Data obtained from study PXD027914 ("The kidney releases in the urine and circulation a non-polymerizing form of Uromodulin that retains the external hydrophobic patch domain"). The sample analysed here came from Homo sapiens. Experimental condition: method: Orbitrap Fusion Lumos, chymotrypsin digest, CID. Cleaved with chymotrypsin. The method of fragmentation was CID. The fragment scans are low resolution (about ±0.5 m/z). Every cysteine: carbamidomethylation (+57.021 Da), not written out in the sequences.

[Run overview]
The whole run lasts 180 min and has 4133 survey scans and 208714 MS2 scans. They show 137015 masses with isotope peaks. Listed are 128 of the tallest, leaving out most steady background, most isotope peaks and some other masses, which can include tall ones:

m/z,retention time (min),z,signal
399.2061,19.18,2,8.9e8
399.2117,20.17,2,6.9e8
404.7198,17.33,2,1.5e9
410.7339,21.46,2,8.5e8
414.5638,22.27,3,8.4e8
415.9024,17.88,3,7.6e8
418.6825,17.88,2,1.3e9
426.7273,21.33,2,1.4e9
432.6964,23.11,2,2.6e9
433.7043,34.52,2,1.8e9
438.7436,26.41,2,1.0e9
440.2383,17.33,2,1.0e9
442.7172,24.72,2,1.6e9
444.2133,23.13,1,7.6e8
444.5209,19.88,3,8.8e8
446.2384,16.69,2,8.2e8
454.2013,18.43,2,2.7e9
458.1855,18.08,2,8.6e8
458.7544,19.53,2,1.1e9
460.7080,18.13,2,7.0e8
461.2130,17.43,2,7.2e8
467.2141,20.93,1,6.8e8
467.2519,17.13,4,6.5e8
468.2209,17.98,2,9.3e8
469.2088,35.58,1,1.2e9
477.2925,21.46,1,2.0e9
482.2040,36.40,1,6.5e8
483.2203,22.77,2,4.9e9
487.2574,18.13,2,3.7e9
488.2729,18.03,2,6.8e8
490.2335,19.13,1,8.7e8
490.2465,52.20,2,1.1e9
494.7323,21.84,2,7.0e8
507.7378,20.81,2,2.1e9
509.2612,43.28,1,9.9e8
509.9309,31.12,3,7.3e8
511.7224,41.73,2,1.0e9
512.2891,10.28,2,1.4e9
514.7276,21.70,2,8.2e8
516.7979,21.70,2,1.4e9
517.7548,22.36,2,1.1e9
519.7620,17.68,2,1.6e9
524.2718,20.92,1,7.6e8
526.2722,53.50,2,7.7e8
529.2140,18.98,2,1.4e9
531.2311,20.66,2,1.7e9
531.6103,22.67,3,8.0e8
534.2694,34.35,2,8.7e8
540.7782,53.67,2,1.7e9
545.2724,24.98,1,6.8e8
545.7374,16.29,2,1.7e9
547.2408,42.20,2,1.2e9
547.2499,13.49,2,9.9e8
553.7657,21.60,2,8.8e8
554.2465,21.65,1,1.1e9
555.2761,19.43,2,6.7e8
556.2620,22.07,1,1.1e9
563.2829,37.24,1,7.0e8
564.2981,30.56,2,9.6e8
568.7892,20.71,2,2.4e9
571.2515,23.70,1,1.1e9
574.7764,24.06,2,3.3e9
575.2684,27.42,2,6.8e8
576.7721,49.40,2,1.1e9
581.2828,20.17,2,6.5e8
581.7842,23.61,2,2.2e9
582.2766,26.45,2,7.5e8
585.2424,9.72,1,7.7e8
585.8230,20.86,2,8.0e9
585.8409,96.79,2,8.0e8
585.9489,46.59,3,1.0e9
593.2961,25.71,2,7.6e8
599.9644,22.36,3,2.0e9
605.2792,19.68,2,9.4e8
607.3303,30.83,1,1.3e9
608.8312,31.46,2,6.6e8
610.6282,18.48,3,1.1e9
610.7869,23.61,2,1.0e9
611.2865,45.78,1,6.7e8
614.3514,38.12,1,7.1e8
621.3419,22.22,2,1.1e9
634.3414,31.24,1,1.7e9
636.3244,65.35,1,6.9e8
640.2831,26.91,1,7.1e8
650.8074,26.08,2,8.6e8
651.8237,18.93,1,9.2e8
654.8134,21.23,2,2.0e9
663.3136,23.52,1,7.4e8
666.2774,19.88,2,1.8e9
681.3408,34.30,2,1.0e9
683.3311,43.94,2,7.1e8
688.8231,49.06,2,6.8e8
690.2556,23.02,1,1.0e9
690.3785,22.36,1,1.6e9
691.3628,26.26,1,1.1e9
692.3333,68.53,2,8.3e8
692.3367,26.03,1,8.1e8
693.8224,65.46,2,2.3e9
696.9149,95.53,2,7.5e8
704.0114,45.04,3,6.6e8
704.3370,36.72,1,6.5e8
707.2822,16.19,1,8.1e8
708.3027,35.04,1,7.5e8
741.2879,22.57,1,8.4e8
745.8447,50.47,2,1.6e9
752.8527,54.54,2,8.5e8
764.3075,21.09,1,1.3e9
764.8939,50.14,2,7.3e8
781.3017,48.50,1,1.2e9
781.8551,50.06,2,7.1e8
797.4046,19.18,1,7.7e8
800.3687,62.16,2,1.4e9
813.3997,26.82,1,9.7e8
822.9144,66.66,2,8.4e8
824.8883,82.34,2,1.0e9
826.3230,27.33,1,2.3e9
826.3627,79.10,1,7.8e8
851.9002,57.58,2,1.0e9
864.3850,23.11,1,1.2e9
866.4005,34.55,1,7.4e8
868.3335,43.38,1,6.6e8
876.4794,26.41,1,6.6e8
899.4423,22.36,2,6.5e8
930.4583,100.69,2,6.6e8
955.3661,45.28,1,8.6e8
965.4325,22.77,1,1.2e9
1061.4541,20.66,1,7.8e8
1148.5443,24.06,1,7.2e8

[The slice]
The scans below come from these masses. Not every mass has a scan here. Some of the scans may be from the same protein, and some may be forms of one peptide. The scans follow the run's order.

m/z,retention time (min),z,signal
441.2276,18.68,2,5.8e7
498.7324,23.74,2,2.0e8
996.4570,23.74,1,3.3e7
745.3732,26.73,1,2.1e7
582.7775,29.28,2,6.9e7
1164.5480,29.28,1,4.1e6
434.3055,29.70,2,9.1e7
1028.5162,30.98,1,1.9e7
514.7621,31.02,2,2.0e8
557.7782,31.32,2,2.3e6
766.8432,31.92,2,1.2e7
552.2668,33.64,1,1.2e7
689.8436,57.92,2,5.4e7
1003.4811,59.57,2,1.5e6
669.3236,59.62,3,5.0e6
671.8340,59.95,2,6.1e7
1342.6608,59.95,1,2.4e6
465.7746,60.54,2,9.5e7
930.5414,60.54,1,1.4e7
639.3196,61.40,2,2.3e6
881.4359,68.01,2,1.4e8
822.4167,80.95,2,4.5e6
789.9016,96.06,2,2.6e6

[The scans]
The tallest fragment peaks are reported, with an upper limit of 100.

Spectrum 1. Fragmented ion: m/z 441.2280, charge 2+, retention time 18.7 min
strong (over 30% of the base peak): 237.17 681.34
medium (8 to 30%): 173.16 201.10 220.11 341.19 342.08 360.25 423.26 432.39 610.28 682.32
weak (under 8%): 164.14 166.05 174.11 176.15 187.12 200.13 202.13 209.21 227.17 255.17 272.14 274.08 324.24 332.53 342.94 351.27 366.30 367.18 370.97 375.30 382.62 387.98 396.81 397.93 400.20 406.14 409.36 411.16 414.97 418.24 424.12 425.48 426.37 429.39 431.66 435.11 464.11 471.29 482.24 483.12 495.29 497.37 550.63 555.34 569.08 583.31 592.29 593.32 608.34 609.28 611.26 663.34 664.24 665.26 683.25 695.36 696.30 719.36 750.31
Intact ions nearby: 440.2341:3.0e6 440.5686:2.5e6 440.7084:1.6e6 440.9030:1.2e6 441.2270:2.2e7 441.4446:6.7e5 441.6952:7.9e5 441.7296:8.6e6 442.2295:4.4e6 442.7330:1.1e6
Candidates, best first: {"SIAQAHSPA": "99%"}
Protein: Monocyte differentiation antigen CD14 (CD14, P08571)
Marked peaks: 681.34 (y7) | 173.16 (a2) | 432.39 (precursor-H2O^2) | 201.10 (b2) | 341.19 (y7^2) | 682.32 (y7+i) | 610.28 (y6) | 482.24 (y5) | 272.14 (b3) | 695.36 (b7) | 608.34 (b6) | 274.08 (y3) | 663.34 (y7-H2O) | 400.20 (b4) | 611.26 (y6+i) | 187.12 (y2) | 411.16 (y4) | 483.12 (y5+i) | 696.30 (b7+i) | 609.28 (b6+i)

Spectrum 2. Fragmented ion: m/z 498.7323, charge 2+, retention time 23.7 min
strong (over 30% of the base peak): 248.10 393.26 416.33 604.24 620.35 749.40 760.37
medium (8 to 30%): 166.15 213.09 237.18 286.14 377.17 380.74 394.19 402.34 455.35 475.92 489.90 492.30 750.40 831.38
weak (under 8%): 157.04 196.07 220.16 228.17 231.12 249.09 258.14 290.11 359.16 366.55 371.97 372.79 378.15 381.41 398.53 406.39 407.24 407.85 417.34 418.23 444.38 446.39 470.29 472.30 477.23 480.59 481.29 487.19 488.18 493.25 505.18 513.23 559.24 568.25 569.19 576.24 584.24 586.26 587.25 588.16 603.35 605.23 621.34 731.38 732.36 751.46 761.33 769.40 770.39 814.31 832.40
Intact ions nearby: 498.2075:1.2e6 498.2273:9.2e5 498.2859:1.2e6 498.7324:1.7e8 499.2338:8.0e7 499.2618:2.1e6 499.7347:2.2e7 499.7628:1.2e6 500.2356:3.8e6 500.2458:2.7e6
Candidates, best first: {"SCEQVRAF": "99%"}
Protein: Monocyte differentiation antigen CD14 (CD14, P08571)
Marked peaks: 749.40 (y6) | 393.26 (y3) | 416.33 (b7^2) | 620.35 (y5) | 604.24 (b5) | 760.37 (b6) | 248.10 (b2) | 492.30 (y4) | 489.90 (precursor-H2O^2) | 831.38 (b7) | 750.40 (y6+i) | 377.17 (b3) | 237.18 (y2) | 380.74 (b6^2) | 394.19 (y3+i) | 455.35 (y7^2) | 166.15 (y1) | 621.34 (y5+i) | 587.25 (b5-NH3) | 761.33 (b6+i) | 605.23 (b5+i) | 832.40 (b7+i) | 586.26 (b5-H2O) | 493.25 (y4+i) | 731.38 (y6-H2O) | 505.18 (b4) | 576.24 (a5) | 487.19 (b4-H2O) | 231.12 (b2-NH3) | 378.15 (b3+i) | 588.16 (b5-NH3+i)

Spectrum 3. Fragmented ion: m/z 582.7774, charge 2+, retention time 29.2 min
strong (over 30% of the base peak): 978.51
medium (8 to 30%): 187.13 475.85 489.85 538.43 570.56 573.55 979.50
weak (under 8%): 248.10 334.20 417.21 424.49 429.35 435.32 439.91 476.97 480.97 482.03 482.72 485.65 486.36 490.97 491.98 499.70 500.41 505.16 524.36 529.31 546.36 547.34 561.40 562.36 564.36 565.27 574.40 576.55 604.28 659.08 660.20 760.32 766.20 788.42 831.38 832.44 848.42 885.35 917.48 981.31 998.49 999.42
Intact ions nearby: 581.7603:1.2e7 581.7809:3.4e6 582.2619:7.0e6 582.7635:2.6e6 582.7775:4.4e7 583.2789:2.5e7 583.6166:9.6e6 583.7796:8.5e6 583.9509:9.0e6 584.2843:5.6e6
Relative to scan 2, the neutral mass is about 168.09 Da heavier. Shared peaks include that scan's b4, b5, b6 and b7. Moved by the same mass: that scan's y1 to 334.20 (y3 here), y3 to 561.40 (y5 here), y6 to 917.48 (y8 here).
Candidates, best first: {"SCEQVRAFPA": "99%"}
Protein: Monocyte differentiation antigen CD14 (CD14, P08571)
Marked peaks: 978.51 (b8) | 979.50 (b8+i) | 187.13 (y2) | 489.85 (b8^2) | 538.43 (b9^2) | 573.55 (precursor-H2O^2) | 561.40 (y5) | 831.38 (b7) | 917.48 (y8) | 604.28 (b5) | 334.20 (y3) | 760.32 (b6) | 505.16 (b4) | 832.44 (b7+i) | 562.36 (y5+i)

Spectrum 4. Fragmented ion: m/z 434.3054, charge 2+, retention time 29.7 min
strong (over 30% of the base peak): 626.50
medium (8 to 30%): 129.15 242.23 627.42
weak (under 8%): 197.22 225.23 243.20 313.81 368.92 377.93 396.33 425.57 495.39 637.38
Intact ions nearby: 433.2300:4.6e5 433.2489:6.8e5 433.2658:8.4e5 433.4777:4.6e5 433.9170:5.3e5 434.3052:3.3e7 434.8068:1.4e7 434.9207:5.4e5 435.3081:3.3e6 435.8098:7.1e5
Candidates, best first: {"LKPGLKVL": "99%"}
Protein: Monocyte differentiation antigen CD14 (CD14, P08571)
Marked peaks: 626.50 (y6) | 627.42 (y6+i) | 242.23 (b2) | 313.81 (y6^2) | 377.93 (y7^2) | 425.57 (precursor-H2O^2) | 396.33 (b4) | 637.38 (b6) | 225.23 (b2-NH3)

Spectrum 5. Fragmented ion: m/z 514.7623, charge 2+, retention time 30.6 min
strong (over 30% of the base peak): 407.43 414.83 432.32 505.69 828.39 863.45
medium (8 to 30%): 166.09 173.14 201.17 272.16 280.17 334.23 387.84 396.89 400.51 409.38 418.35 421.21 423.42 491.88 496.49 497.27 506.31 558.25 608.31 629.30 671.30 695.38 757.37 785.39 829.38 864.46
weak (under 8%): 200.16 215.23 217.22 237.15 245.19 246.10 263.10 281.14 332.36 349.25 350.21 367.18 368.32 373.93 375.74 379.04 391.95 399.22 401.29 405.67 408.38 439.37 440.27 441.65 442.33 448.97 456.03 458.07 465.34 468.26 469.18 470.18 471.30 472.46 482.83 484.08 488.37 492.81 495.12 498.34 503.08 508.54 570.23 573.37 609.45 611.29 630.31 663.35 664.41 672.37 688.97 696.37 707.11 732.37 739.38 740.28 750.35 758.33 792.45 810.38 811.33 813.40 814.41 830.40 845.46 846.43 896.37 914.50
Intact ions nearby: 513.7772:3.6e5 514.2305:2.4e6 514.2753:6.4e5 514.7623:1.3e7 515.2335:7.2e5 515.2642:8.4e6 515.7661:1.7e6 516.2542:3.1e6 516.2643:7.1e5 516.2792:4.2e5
Compared with scan 1, this peptide measures about 147.07 Da heavier. Shared peaks include that scan's b2, b3, b6 and b7. Shifted by that mass: scan 1's y2 to 334.23 (y3 here), y3 to 421.21 (y4 here), y4 to 558.25 (y5 here), y5 to 629.30 (y6 here), y6 to 757.37 (y7 here).
Candidates, best first: {"SIAQAHSPAF": "99%"}
Protein: Monocyte differentiation antigen CD14 (CD14, P08571)
Marked peaks: 828.39 (y8) | 863.45 (b9) | 414.83 (y8^2) | 505.69 (precursor-H2O^2) | 432.32 (b9^2) | 173.14 (a2) | 757.37 (y7) | 829.38 (y8+i) | 864.46 (b9+i) | 201.17 (b2) | 629.30 (y6) | 166.09 (y1) | 695.38 (b7) | 608.31 (b6) | 421.21 (y4) | 558.25 (y5) | 334.23 (y3) | 272.16 (b3) | 396.89 (b8^2) | 471.30 (b5) | 758.33 (y7+i) | 810.38 (y8-H2O) | 845.46 (b9-H2O) | 792.45 (b8) | 630.31 (y6+i) | 611.29 (y6-H2O) | 696.37 (b7+i) | 609.45 (b6+i) | 472.46 (b5+i) | 237.15 (y2) | 739.38 (y7-H2O)

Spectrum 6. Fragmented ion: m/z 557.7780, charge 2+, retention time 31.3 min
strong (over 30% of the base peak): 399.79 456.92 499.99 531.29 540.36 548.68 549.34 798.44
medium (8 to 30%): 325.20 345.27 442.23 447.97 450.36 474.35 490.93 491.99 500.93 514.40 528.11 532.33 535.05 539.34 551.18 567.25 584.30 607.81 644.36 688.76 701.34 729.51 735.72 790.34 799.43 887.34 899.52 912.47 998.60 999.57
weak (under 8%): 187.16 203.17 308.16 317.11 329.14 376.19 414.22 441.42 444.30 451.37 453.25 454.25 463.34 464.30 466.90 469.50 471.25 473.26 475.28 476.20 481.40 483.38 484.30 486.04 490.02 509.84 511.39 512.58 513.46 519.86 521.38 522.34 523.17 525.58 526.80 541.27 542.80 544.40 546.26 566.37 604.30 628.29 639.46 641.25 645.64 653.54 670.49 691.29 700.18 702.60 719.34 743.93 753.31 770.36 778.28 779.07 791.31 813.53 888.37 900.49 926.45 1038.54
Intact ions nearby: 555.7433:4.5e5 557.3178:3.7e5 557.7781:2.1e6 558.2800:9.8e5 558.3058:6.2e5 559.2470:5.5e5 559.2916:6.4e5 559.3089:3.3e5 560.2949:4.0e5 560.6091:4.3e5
Candidates, best first: {"SDNPGLGERGL": "99%"}
Protein: Monocyte differentiation antigen CD14 (CD14, P08571)
Marked peaks: 798.44 (y8) | 548.68 (precursor-H2O^2) | 531.29 (y5) | 456.92 (y9^2) | 399.79 (y8^2) | 584.30 (b6) | 799.43 (y8+i) | 567.25 (b6-NH3) | 514.40 (y10^2 or y5-NH3) | 474.35 (y4) | 701.34 (y7) | 644.36 (y6) | 532.33 (y5+i) | 345.27 (y3) | 912.47 (y9) | 317.11 (b3) | 770.36 (b8) | 926.45 (b9) | 203.17 (b2) | 753.31 (b8-NH3) | 414.22 (b4) | 471.25 (b5) | 454.25 (b5-NH3) | 641.25 (b7) | 475.28 (y4+i) | 453.25 (b5-H2O)

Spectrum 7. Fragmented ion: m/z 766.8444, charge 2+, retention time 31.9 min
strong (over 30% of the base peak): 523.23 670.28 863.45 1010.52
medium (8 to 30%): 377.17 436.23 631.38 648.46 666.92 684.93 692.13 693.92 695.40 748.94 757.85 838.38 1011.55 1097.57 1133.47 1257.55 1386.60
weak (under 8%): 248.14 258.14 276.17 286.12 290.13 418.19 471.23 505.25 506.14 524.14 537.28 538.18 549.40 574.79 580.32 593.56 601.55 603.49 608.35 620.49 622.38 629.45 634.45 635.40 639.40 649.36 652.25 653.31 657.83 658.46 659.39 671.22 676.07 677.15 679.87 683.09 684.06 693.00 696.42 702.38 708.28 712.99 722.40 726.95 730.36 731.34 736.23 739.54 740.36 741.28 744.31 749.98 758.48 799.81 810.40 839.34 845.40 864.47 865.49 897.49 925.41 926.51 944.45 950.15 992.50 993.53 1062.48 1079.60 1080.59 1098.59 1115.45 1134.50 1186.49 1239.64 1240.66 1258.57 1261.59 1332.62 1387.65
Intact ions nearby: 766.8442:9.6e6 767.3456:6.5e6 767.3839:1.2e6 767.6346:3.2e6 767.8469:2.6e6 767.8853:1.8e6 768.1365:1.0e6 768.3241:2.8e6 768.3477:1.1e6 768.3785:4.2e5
Relative to scan 5, this peptide measures about 504.16 Da heavier. Recurring here: that scan's b6, b7 and b9. Moved by the same mass: that scan's y1 to 670.28 (y5 here), y2 to 741.28 (y6 here), y3 to 838.38 (y7 here), y4 to 925.41 (y8 here), y5 to 1062.48 (y9 here).
Candidates, best first: {"SIAQAHSPAFSCEQ": "99%"}
Protein: Monocyte differentiation antigen CD14 (CD14, P08571)
Marked peaks: 1010.52 (b10) | 863.45 (b9) | 523.23 (y4) | 670.28 (y5) | 693.92 (b13^2) | 1097.57 (b11) | 666.92 (y12^2) | 757.85 (precursor-H2O^2) | 1386.60 (b13) | 1011.55 (b10+i) | 695.40 (b7) | 1257.55 (b12) | 838.38 (y7) | 436.23 (y3) | 684.93 (b13-H2O^2) | 631.38 (y11^2) | 1133.47 (y10) | 524.14 (y4+i) | 864.47 (b9+i) | 925.41 (y8) | 1098.59 (b11+i) | 1062.48 (y9) | 1079.60 (b11-H2O) | 258.14 (y2-H2O) | 608.35 (b6) | 1258.57 (b12+i) | 1387.65 (b13+i) | 276.17 (y2) | 671.22 (y5+i) | 741.28 (y6) | 652.25 (y5-H2O) | 505.25 (y4-H2O) | 992.50 (b10-H2O) | 1332.62 (y12) | 418.19 (y3-H2O) | 1261.59 (y11) | 839.34 (y7+i) | 696.42 (b7+i) | 926.51 (y8+i) | 1134.50 (y10+i)

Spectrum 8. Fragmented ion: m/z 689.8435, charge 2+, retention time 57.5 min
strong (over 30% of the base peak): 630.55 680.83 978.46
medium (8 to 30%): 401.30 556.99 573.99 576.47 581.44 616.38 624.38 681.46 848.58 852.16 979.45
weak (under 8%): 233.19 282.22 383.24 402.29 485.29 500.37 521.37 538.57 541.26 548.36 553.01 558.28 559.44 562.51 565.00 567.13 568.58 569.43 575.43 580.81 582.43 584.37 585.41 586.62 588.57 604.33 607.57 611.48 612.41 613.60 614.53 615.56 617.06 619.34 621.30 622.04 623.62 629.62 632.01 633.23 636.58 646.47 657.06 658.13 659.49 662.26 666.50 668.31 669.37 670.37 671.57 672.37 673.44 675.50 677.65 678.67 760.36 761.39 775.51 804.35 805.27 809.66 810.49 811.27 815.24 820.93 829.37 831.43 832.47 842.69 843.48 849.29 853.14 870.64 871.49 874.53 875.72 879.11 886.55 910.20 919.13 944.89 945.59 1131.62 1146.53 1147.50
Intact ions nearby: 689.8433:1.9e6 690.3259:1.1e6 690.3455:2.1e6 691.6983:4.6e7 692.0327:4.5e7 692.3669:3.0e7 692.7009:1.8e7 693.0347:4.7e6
Against scan 3, this peptide measures about 214.13 Da heavier. Shared peaks include that scan's b5, b6, b7 and b8. Moved by the same mass: that scan's y2 to 401.30 (y4 here), y3 to 548.36 (y5 here), y5 to 775.51 (y7 here).
Candidates, best first: {"SCEQVRAFPALT": "99%"}
Protein: Monocyte differentiation antigen CD14 (CD14, P08571)
Marked peaks: 630.55 (b11^2) | 978.46 (b8) | 680.83 (precursor-H2O^2) | 401.30 (y4) | 979.45 (b8+i) | 573.99 (b10^2) | 831.43 (b7) | 1146.53 (b10) | 775.51 (y7) | 548.36 (y5) | 604.33 (b5) | 402.29 (y4+i) | 760.36 (b6) | 383.24 (y4-H2O) | 1147.50 (b10+i) | 619.34 (y6) | 874.53 (y8) | 832.47 (b7+i) | 761.39 (b6+i)

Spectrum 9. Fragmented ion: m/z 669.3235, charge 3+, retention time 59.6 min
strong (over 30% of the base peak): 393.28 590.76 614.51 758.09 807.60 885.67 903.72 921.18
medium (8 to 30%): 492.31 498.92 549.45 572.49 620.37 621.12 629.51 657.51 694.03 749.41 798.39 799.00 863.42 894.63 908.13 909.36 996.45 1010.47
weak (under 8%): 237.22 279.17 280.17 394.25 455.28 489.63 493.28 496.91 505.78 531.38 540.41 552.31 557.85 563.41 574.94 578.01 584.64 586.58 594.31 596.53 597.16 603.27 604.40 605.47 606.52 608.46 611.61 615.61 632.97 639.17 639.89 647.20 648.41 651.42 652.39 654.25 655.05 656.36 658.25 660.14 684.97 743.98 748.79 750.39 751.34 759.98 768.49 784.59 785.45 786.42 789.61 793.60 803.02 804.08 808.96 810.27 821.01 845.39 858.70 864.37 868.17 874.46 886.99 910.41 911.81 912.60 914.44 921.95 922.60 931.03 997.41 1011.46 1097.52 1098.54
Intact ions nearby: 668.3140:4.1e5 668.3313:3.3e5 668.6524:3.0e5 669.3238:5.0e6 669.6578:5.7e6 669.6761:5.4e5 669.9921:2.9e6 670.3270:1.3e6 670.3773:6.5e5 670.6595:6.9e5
Against scan 7, the neutral mass is about 473.27 Da heavier. Recurring here: that scan's b9, b10, b11 and b13^2. Shifted by that mass, divided by the ion's charge: that scan's y2 to 749.41 (y6 here), y3 to 909.36 (y7 here), y4 to 996.45 (y8 here), y12^2 to 903.72 (y16^2 here).
Candidates, best first: {"SIAQAHSPAFSCEQVRAF": "99%"}
Protein: Monocyte differentiation antigen CD14 (CD14, P08571)
Marked peaks: 921.18 (b17^2) | 885.67 (b16^2) | 807.60 (b15^2) | 903.72 (y16^2) | 393.28 (y3) | 614.51 (b17^3) | 590.76 (b16^3) | 758.09 (b14^2) | 492.31 (y4) | 620.37 (y5) | 749.41 (y6) | 798.39 (b15-H2O^2) | 909.36 (y7) | 1010.47 (b10) | 694.03 (b13^2) | 629.51 (b12^2) | 498.92 (y8^2) | 996.45 (y8) | 863.42 (b9) | 549.45 (b11^2) | 894.63 (y16-H2O^2) | 572.49 (y9^2) | 237.22 (y2) | 505.78 (b10^2) | 394.25 (y3+i) | 1011.46 (b10+i) | 493.28 (y4+i) | 750.39 (y6+i) | 997.41 (y8+i) | 1097.52 (b11) | 864.37 (b9+i) | 910.41 (y7+i) | 656.36 (y11^2) | 1098.54 (b11+i)

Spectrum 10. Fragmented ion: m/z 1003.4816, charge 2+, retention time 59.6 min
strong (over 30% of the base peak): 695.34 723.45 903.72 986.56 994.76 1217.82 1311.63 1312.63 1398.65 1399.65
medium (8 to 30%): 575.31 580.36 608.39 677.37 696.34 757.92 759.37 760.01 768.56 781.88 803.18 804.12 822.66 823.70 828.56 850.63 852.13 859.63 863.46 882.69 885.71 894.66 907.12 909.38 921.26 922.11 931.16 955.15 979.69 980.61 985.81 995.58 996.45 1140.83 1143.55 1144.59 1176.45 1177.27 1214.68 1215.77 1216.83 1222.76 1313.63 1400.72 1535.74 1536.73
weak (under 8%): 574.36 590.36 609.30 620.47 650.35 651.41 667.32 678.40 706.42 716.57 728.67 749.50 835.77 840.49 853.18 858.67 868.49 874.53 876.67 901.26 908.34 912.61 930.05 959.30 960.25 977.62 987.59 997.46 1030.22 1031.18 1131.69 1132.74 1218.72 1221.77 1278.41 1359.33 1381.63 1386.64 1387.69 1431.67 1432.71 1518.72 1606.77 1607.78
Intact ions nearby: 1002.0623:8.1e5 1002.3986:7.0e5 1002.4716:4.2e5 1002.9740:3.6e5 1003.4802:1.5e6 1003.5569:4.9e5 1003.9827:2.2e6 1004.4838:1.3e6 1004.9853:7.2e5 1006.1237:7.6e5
Same neutral mass as scan 9, in a different charge state and at about the same time. Shared peaks include that scan's b9, y5, y6, y7, y8 and y16^2.
Candidates, best first: {"SIAQAHSPAFSCEQVRAF": "99%"}
Protein: Monocyte differentiation antigen CD14 (CD14, P08571)
Marked peaks: 1311.63 (y11) | 1312.63 (y11+i) | 994.76 (precursor-H2O^2) | 1398.65 (y12) | 1399.65 (y12+i) | 695.34 (b7) | 903.72 (y16^2) | 1536.73 (y13+i) | 1535.74 (y13) | 608.39 (b6) | 768.56 (y13^2) | 677.37 (b7-H2O) | 996.45 (y8) | 696.34 (b7+i) | 804.12 (y14^2) | 909.38 (y7) | 1143.55 (y9) | 580.36 (a6) | 863.46 (b9) | 1214.68 (y10) | 1607.78 (y14+i) | 620.47 (y5) | 997.46 (y8+i) | 1606.77 (y14) | 590.36 (b6-H2O) | 749.50 (y6) | 1381.63 (y12-NH3) | 1387.69 (b13+i) | 609.30 (b6+i) | 667.32 (a7) | 1386.64 (b13) | 1518.72 (y13-NH3)

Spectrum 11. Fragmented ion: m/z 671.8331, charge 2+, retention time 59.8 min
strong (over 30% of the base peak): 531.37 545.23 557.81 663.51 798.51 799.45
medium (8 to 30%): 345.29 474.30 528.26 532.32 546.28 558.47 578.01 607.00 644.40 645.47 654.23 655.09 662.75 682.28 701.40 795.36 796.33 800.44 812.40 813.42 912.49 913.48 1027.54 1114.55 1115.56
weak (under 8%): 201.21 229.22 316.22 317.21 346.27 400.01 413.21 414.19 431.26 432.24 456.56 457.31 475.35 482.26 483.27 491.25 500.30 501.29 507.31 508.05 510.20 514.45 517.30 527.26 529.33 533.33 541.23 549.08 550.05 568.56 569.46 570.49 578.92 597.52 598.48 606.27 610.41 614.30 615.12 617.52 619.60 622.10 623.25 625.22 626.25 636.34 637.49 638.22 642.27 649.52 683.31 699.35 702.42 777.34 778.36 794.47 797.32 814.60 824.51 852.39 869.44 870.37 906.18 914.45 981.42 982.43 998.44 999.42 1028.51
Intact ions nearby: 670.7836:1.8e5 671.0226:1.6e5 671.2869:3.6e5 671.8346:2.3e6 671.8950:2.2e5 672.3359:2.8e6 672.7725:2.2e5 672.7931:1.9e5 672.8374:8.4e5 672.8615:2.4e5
Compared with scan 6, the neutral mass is about 228.11 Da heavier. Shared peaks include that scan's y3, y4, y5, y6, y7, y8 and y9. Moved by the same mass: that scan's b2 to 431.26 (b4 here), b3 to 545.23 (b5 here), b4 to 642.27 (b6 here), b5 to 699.35 (b7 here), b6 to 812.40 (b8 here).
Candidates, best first: {"DLSDNPGLGERGL": "99%"}
Protein: Monocyte differentiation antigen CD14 (CD14, P08571)
Marked peaks: 798.51 (y8) | 531.37 (y5) | 799.45 (y8+i) | 545.23 (b5) | 557.81 (y11^2) | 532.32 (y5+i) | 812.40 (b8) | 912.49 (y9) | 662.75 (precursor-H2O^2) | 913.48 (y9+i) | 578.01 (b11^2) | 345.29 (y3) | 795.36 (b8-NH3) | 1114.55 (y11) | 546.28 (b5+i) | 528.26 (b5-NH3) | 644.40 (y6) | 701.40 (y7) | 1027.54 (y10) | 796.33 (b8-NH3+i) | 682.28 (b7-NH3) | 474.30 (y4) | 1028.51 (y10+i) | 527.26 (b5-H2O) | 998.44 (b10) | 431.26 (b4) | 201.21 (a2) | 794.47 (b8-H2O) | 229.22 (b2) | 316.22 (b3) | 702.42 (y7+i) | 852.39 (b9-NH3) | 529.33 (b5-NH3+i) | 642.27 (b6) | 981.42 (b10-NH3) | 699.35 (b7) | 869.44 (b9) | 625.22 (b6-NH3) | 413.21 (b4-H2O) | 517.30 (a5) | 475.35 (y4+i) | 982.43 (b10-NH3+i) | 870.37 (b9+i)

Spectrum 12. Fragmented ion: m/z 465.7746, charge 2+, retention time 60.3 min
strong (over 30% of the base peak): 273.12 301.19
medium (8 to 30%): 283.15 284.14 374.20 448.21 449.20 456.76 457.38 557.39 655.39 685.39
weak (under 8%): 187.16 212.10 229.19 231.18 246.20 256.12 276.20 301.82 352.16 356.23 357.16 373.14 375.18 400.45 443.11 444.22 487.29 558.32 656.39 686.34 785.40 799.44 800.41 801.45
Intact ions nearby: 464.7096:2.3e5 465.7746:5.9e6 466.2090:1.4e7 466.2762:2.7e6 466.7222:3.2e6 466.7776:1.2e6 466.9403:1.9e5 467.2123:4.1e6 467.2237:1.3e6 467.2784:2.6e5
Candidates, best first: {"KFPAIQNL": "99%"}
Protein: Monocyte differentiation antigen CD14 (CD14, P08571)
Marked peaks: 557.39 (b5) | 374.20 (y3) | 655.39 (y6) | 685.39 (b6) | 456.76 (precursor-H2O^2) | 276.20 (b2) | 246.20 (y2) | 799.44 (b7) | 444.22 (b4) | 686.34 (b6+i) | 656.39 (y6+i) | 487.29 (y4) | 785.40 (y7-NH3) | 375.18 (y3+i)

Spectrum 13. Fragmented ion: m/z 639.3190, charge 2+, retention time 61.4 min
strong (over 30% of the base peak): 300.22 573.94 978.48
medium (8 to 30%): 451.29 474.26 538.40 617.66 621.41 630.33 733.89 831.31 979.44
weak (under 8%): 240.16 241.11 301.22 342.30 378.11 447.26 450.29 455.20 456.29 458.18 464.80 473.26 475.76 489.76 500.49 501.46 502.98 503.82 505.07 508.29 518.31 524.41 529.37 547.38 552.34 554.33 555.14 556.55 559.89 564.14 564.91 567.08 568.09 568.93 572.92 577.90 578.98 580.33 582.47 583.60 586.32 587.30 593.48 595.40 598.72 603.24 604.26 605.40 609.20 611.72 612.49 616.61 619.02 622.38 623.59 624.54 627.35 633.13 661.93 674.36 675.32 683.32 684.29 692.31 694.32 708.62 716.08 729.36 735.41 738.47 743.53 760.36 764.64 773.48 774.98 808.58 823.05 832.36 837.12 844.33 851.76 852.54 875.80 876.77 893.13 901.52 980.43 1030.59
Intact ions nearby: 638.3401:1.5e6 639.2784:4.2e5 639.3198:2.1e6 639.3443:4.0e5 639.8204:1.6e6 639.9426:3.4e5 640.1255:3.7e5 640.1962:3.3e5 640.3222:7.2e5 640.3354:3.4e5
Compared with scan 8, this peptide measures about 101.05 Da lighter. The peaks in common include scan 8's b5, b6, b7, b8 and b10^2. Shifted by that mass: that scan's y4 to 300.22 (y3 here), y5 to 447.26 (y4 here), y6 to 518.31 (y5 here), y7 to 674.36 (y6 here), y8 to 773.48 (y7 here).
Candidates, best first: {"SCEQVRAFPAL": "99%"}
Protein: Monocyte differentiation antigen CD14 (CD14, P08571)
Marked peaks: 978.48 (b8) | 300.22 (y3) | 573.94 (b10^2) | 979.44 (b8+i) | 630.33 (precursor-H2O^2) | 451.29 (y8^2) | 831.31 (b7) | 538.40 (b9^2) | 674.36 (y6) | 447.26 (y4) | 760.36 (b6) | 1030.59 (y9) | 604.26 (b5) | 773.48 (y7) | 832.36 (b7+i) | 586.32 (b5-H2O) | 518.31 (y5) | 901.52 (y8) | 605.40 (b5+i) | 675.32 (y6+i)

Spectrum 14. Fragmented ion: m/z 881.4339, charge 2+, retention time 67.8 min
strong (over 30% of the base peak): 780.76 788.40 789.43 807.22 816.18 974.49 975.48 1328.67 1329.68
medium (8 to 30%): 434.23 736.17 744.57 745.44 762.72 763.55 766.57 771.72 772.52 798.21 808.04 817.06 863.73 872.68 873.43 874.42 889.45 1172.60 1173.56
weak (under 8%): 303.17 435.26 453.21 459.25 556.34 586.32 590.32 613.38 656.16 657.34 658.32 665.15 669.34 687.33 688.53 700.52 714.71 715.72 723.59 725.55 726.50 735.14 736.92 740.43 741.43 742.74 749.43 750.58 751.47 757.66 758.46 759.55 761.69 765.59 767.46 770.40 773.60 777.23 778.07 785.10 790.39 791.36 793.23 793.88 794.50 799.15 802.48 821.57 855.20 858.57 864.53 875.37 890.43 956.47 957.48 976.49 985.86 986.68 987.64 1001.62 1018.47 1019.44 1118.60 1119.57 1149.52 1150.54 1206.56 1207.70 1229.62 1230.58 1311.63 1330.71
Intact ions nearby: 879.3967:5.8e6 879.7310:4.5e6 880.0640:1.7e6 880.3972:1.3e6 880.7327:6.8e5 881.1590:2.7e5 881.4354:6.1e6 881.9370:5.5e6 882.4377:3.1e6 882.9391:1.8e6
Candidates, best first: {"ALRNTGMETPTGVCAAL": "99%"}
Protein: Monocyte differentiation antigen CD14 (CD14, P08571)
Marked peaks: 816.18 (b16^2) | 788.40 (y8) | 974.49 (b9) | 975.48 (b9+i) | 789.43 (y8+i) | 1328.67 (b13) | 873.43 (b8) | 872.68 (precursor-H2O^2) | 874.42 (b8+i) | 434.23 (y4) | 1172.60 (b11) | 889.45 (y9) | 1173.56 (b11+i) | 1018.47 (y10) | 956.47 (b9-H2O) | 890.43 (y9+i) | 1019.44 (y10+i) | 556.34 (b5) | 1206.56 (y12) | 1229.62 (b12) | 613.38 (b6) | 1207.70 (y12+i) | 1230.58 (b12+i) | 770.40 (y8-H2O) | 590.32 (y6) | 435.26 (y4+i) | 1311.63 (b13-NH3) | 1149.52 (y11)

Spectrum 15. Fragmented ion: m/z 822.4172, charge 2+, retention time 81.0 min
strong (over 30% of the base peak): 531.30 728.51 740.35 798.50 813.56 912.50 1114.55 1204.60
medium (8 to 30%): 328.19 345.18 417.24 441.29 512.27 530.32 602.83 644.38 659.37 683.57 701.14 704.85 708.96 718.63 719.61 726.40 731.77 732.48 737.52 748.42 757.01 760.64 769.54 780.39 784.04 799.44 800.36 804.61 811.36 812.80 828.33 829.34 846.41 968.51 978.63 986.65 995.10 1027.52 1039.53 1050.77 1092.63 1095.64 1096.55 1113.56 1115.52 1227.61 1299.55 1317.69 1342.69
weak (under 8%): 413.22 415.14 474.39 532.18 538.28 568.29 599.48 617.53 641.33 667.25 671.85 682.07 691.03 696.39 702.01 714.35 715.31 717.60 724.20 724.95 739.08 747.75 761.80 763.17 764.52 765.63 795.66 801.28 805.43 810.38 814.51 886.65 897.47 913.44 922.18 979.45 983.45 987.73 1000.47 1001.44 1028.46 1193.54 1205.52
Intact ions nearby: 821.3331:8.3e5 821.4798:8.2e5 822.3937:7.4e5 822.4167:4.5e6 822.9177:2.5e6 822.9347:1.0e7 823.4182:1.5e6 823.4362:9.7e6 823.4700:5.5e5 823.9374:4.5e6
Against scan 11, this peptide measures about 301.17 Da heavier. Recurring here: scan 11's y3, y4, y5, y6, y8, y9, y10 and y11. Shifted by that mass: scan 11's b2 to 530.32 (b5 here), b4 to 732.48 (b7 here), b5 to 846.41 (b8 here), b7 to 1000.47 (b10 here), b8 to 1113.56 (b11 here).
Candidates, best first: {"TSLDLSDNPGLGERGL": "99%"}
Protein: Monocyte differentiation antigen CD14 (CD14, P08571)
Marked peaks: 798.50 (y8) | 1114.55 (y11) | 531.30 (y5) | 813.56 (precursor-H2O^2) | 728.51 (y14^2 or b14^2) | 912.50 (y9) | 1113.56 (b11) | 732.48 (b7) | 1027.52 (y10) | 799.44 (y8+i) | 846.41 (b8) | 1115.52 (y11+i) | 1227.61 (y12) | 757.01 (b15^2) | 1096.55 (b11-NH3 or y11-H2O) | 644.38 (y6) | 829.34 (b8-NH3) | 1095.64 (b11-H2O) | 328.19 (y3-NH3) | 345.18 (y3) | 1342.69 (y13) | 530.32 (b5) | 512.27 (b5-H2O) | 828.33 (b8-H2O) | 417.24 (b4) | 1299.55 (b13) | 714.35 (b7-H2O) | 913.44 (y9+i) | 474.39 (y4) | 671.85 (y13^2) | 1028.46 (y10+i) | 532.18 (y5+i) | 983.45 (b10-NH3) | 1000.47 (b10)

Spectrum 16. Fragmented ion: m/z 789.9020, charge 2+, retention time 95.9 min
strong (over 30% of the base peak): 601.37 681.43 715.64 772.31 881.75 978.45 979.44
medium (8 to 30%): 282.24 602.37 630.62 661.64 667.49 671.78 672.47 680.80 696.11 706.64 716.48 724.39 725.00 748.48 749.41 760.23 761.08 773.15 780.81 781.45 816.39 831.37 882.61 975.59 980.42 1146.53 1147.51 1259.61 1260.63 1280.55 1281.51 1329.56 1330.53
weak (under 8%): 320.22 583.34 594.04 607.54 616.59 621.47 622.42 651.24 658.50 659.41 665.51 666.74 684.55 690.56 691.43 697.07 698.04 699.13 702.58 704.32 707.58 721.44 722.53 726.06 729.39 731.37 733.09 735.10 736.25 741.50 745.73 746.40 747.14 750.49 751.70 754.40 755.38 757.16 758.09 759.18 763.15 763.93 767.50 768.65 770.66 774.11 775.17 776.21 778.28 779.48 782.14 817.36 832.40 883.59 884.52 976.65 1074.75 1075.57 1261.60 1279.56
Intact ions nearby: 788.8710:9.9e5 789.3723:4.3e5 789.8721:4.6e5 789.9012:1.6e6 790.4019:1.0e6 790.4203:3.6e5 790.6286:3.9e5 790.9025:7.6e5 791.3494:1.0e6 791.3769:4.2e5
Relative to scan 8, this peptide measures about 200.12 Da heavier. Shared peaks include scan 8's b6, b7, b8 and b10. Moved by the same mass: that scan's y4 to 601.37 (y6 here), y5 to 748.48 (y7 here), y7 to 975.59 (y9 here), y8 to 1074.75 (y10 here).
Candidates, best first: {"SCEQVRAFPALTSL": "99%"}
Protein: Monocyte differentiation antigen CD14 (CD14, P08571)
Marked peaks: 978.45 (b8) | 601.37 (y6) | 979.44 (b8+i) | 602.37 (y6+i) | 680.80 (b12^2) | 1259.61 (b11) | 1260.63 (b11+i) | 724.39 (b13^2) | 831.37 (b7) | 780.81 (precursor-H2O^2) | 748.48 (y7) | 1146.53 (b10) | 975.59 (y9) | 760.23 (b6) | 1147.51 (b10+i) | 320.22 (y3) | 832.40 (b7+i) | 976.65 (y9+i) | 1074.75 (y10) | 583.34 (y6-H2O)

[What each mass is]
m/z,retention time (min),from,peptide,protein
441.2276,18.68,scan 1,SIAQAHSPA,CD14
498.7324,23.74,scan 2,SCEQVRAF,CD14
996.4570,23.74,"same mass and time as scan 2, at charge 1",SCEQVRAF,CD14
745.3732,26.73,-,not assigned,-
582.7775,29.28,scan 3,SCEQVRAFPA,CD14
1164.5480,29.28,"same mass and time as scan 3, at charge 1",SCEQVRAFPA,CD14
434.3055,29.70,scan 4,LKPGLKVL,CD14
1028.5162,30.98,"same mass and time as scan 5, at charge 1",SIAQAHSPAF,CD14
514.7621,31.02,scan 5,SIAQAHSPAF,CD14
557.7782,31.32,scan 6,SDNPGLGERGL,CD14
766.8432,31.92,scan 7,SIAQAHSPAFSCEQ,CD14
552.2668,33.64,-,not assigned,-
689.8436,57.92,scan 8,SCEQVRAFPALT,CD14
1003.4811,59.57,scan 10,SIAQAHSPAFSCEQVRAF,CD14
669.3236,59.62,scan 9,SIAQAHSPAFSCEQVRAF,CD14
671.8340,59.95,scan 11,DLSDNPGLGERGL,CD14
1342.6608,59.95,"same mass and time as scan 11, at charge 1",DLSDNPGLGERGL,CD14
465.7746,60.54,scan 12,KFPAIQNL,CD14
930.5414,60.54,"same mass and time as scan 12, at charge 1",KFPAIQNL,CD14
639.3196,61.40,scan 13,SCEQVRAFPAL,CD14
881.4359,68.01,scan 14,ALRNTGMETPTGVCAAL,CD14
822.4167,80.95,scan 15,TSLDLSDNPGLGERGL,CD14
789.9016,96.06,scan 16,SCEQVRAFPALTSL,CD14

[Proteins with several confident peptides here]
- Scans 1, 2, 3, 4, 5, 6, 7, 8, 9, 10, 11, 12, 13, 14, 15 and 16: 15 peptides of Monocyte differentiation antigen CD14 (CD14, P08571). These scans cover residues 168-212 and 220-244 of its 375 residues.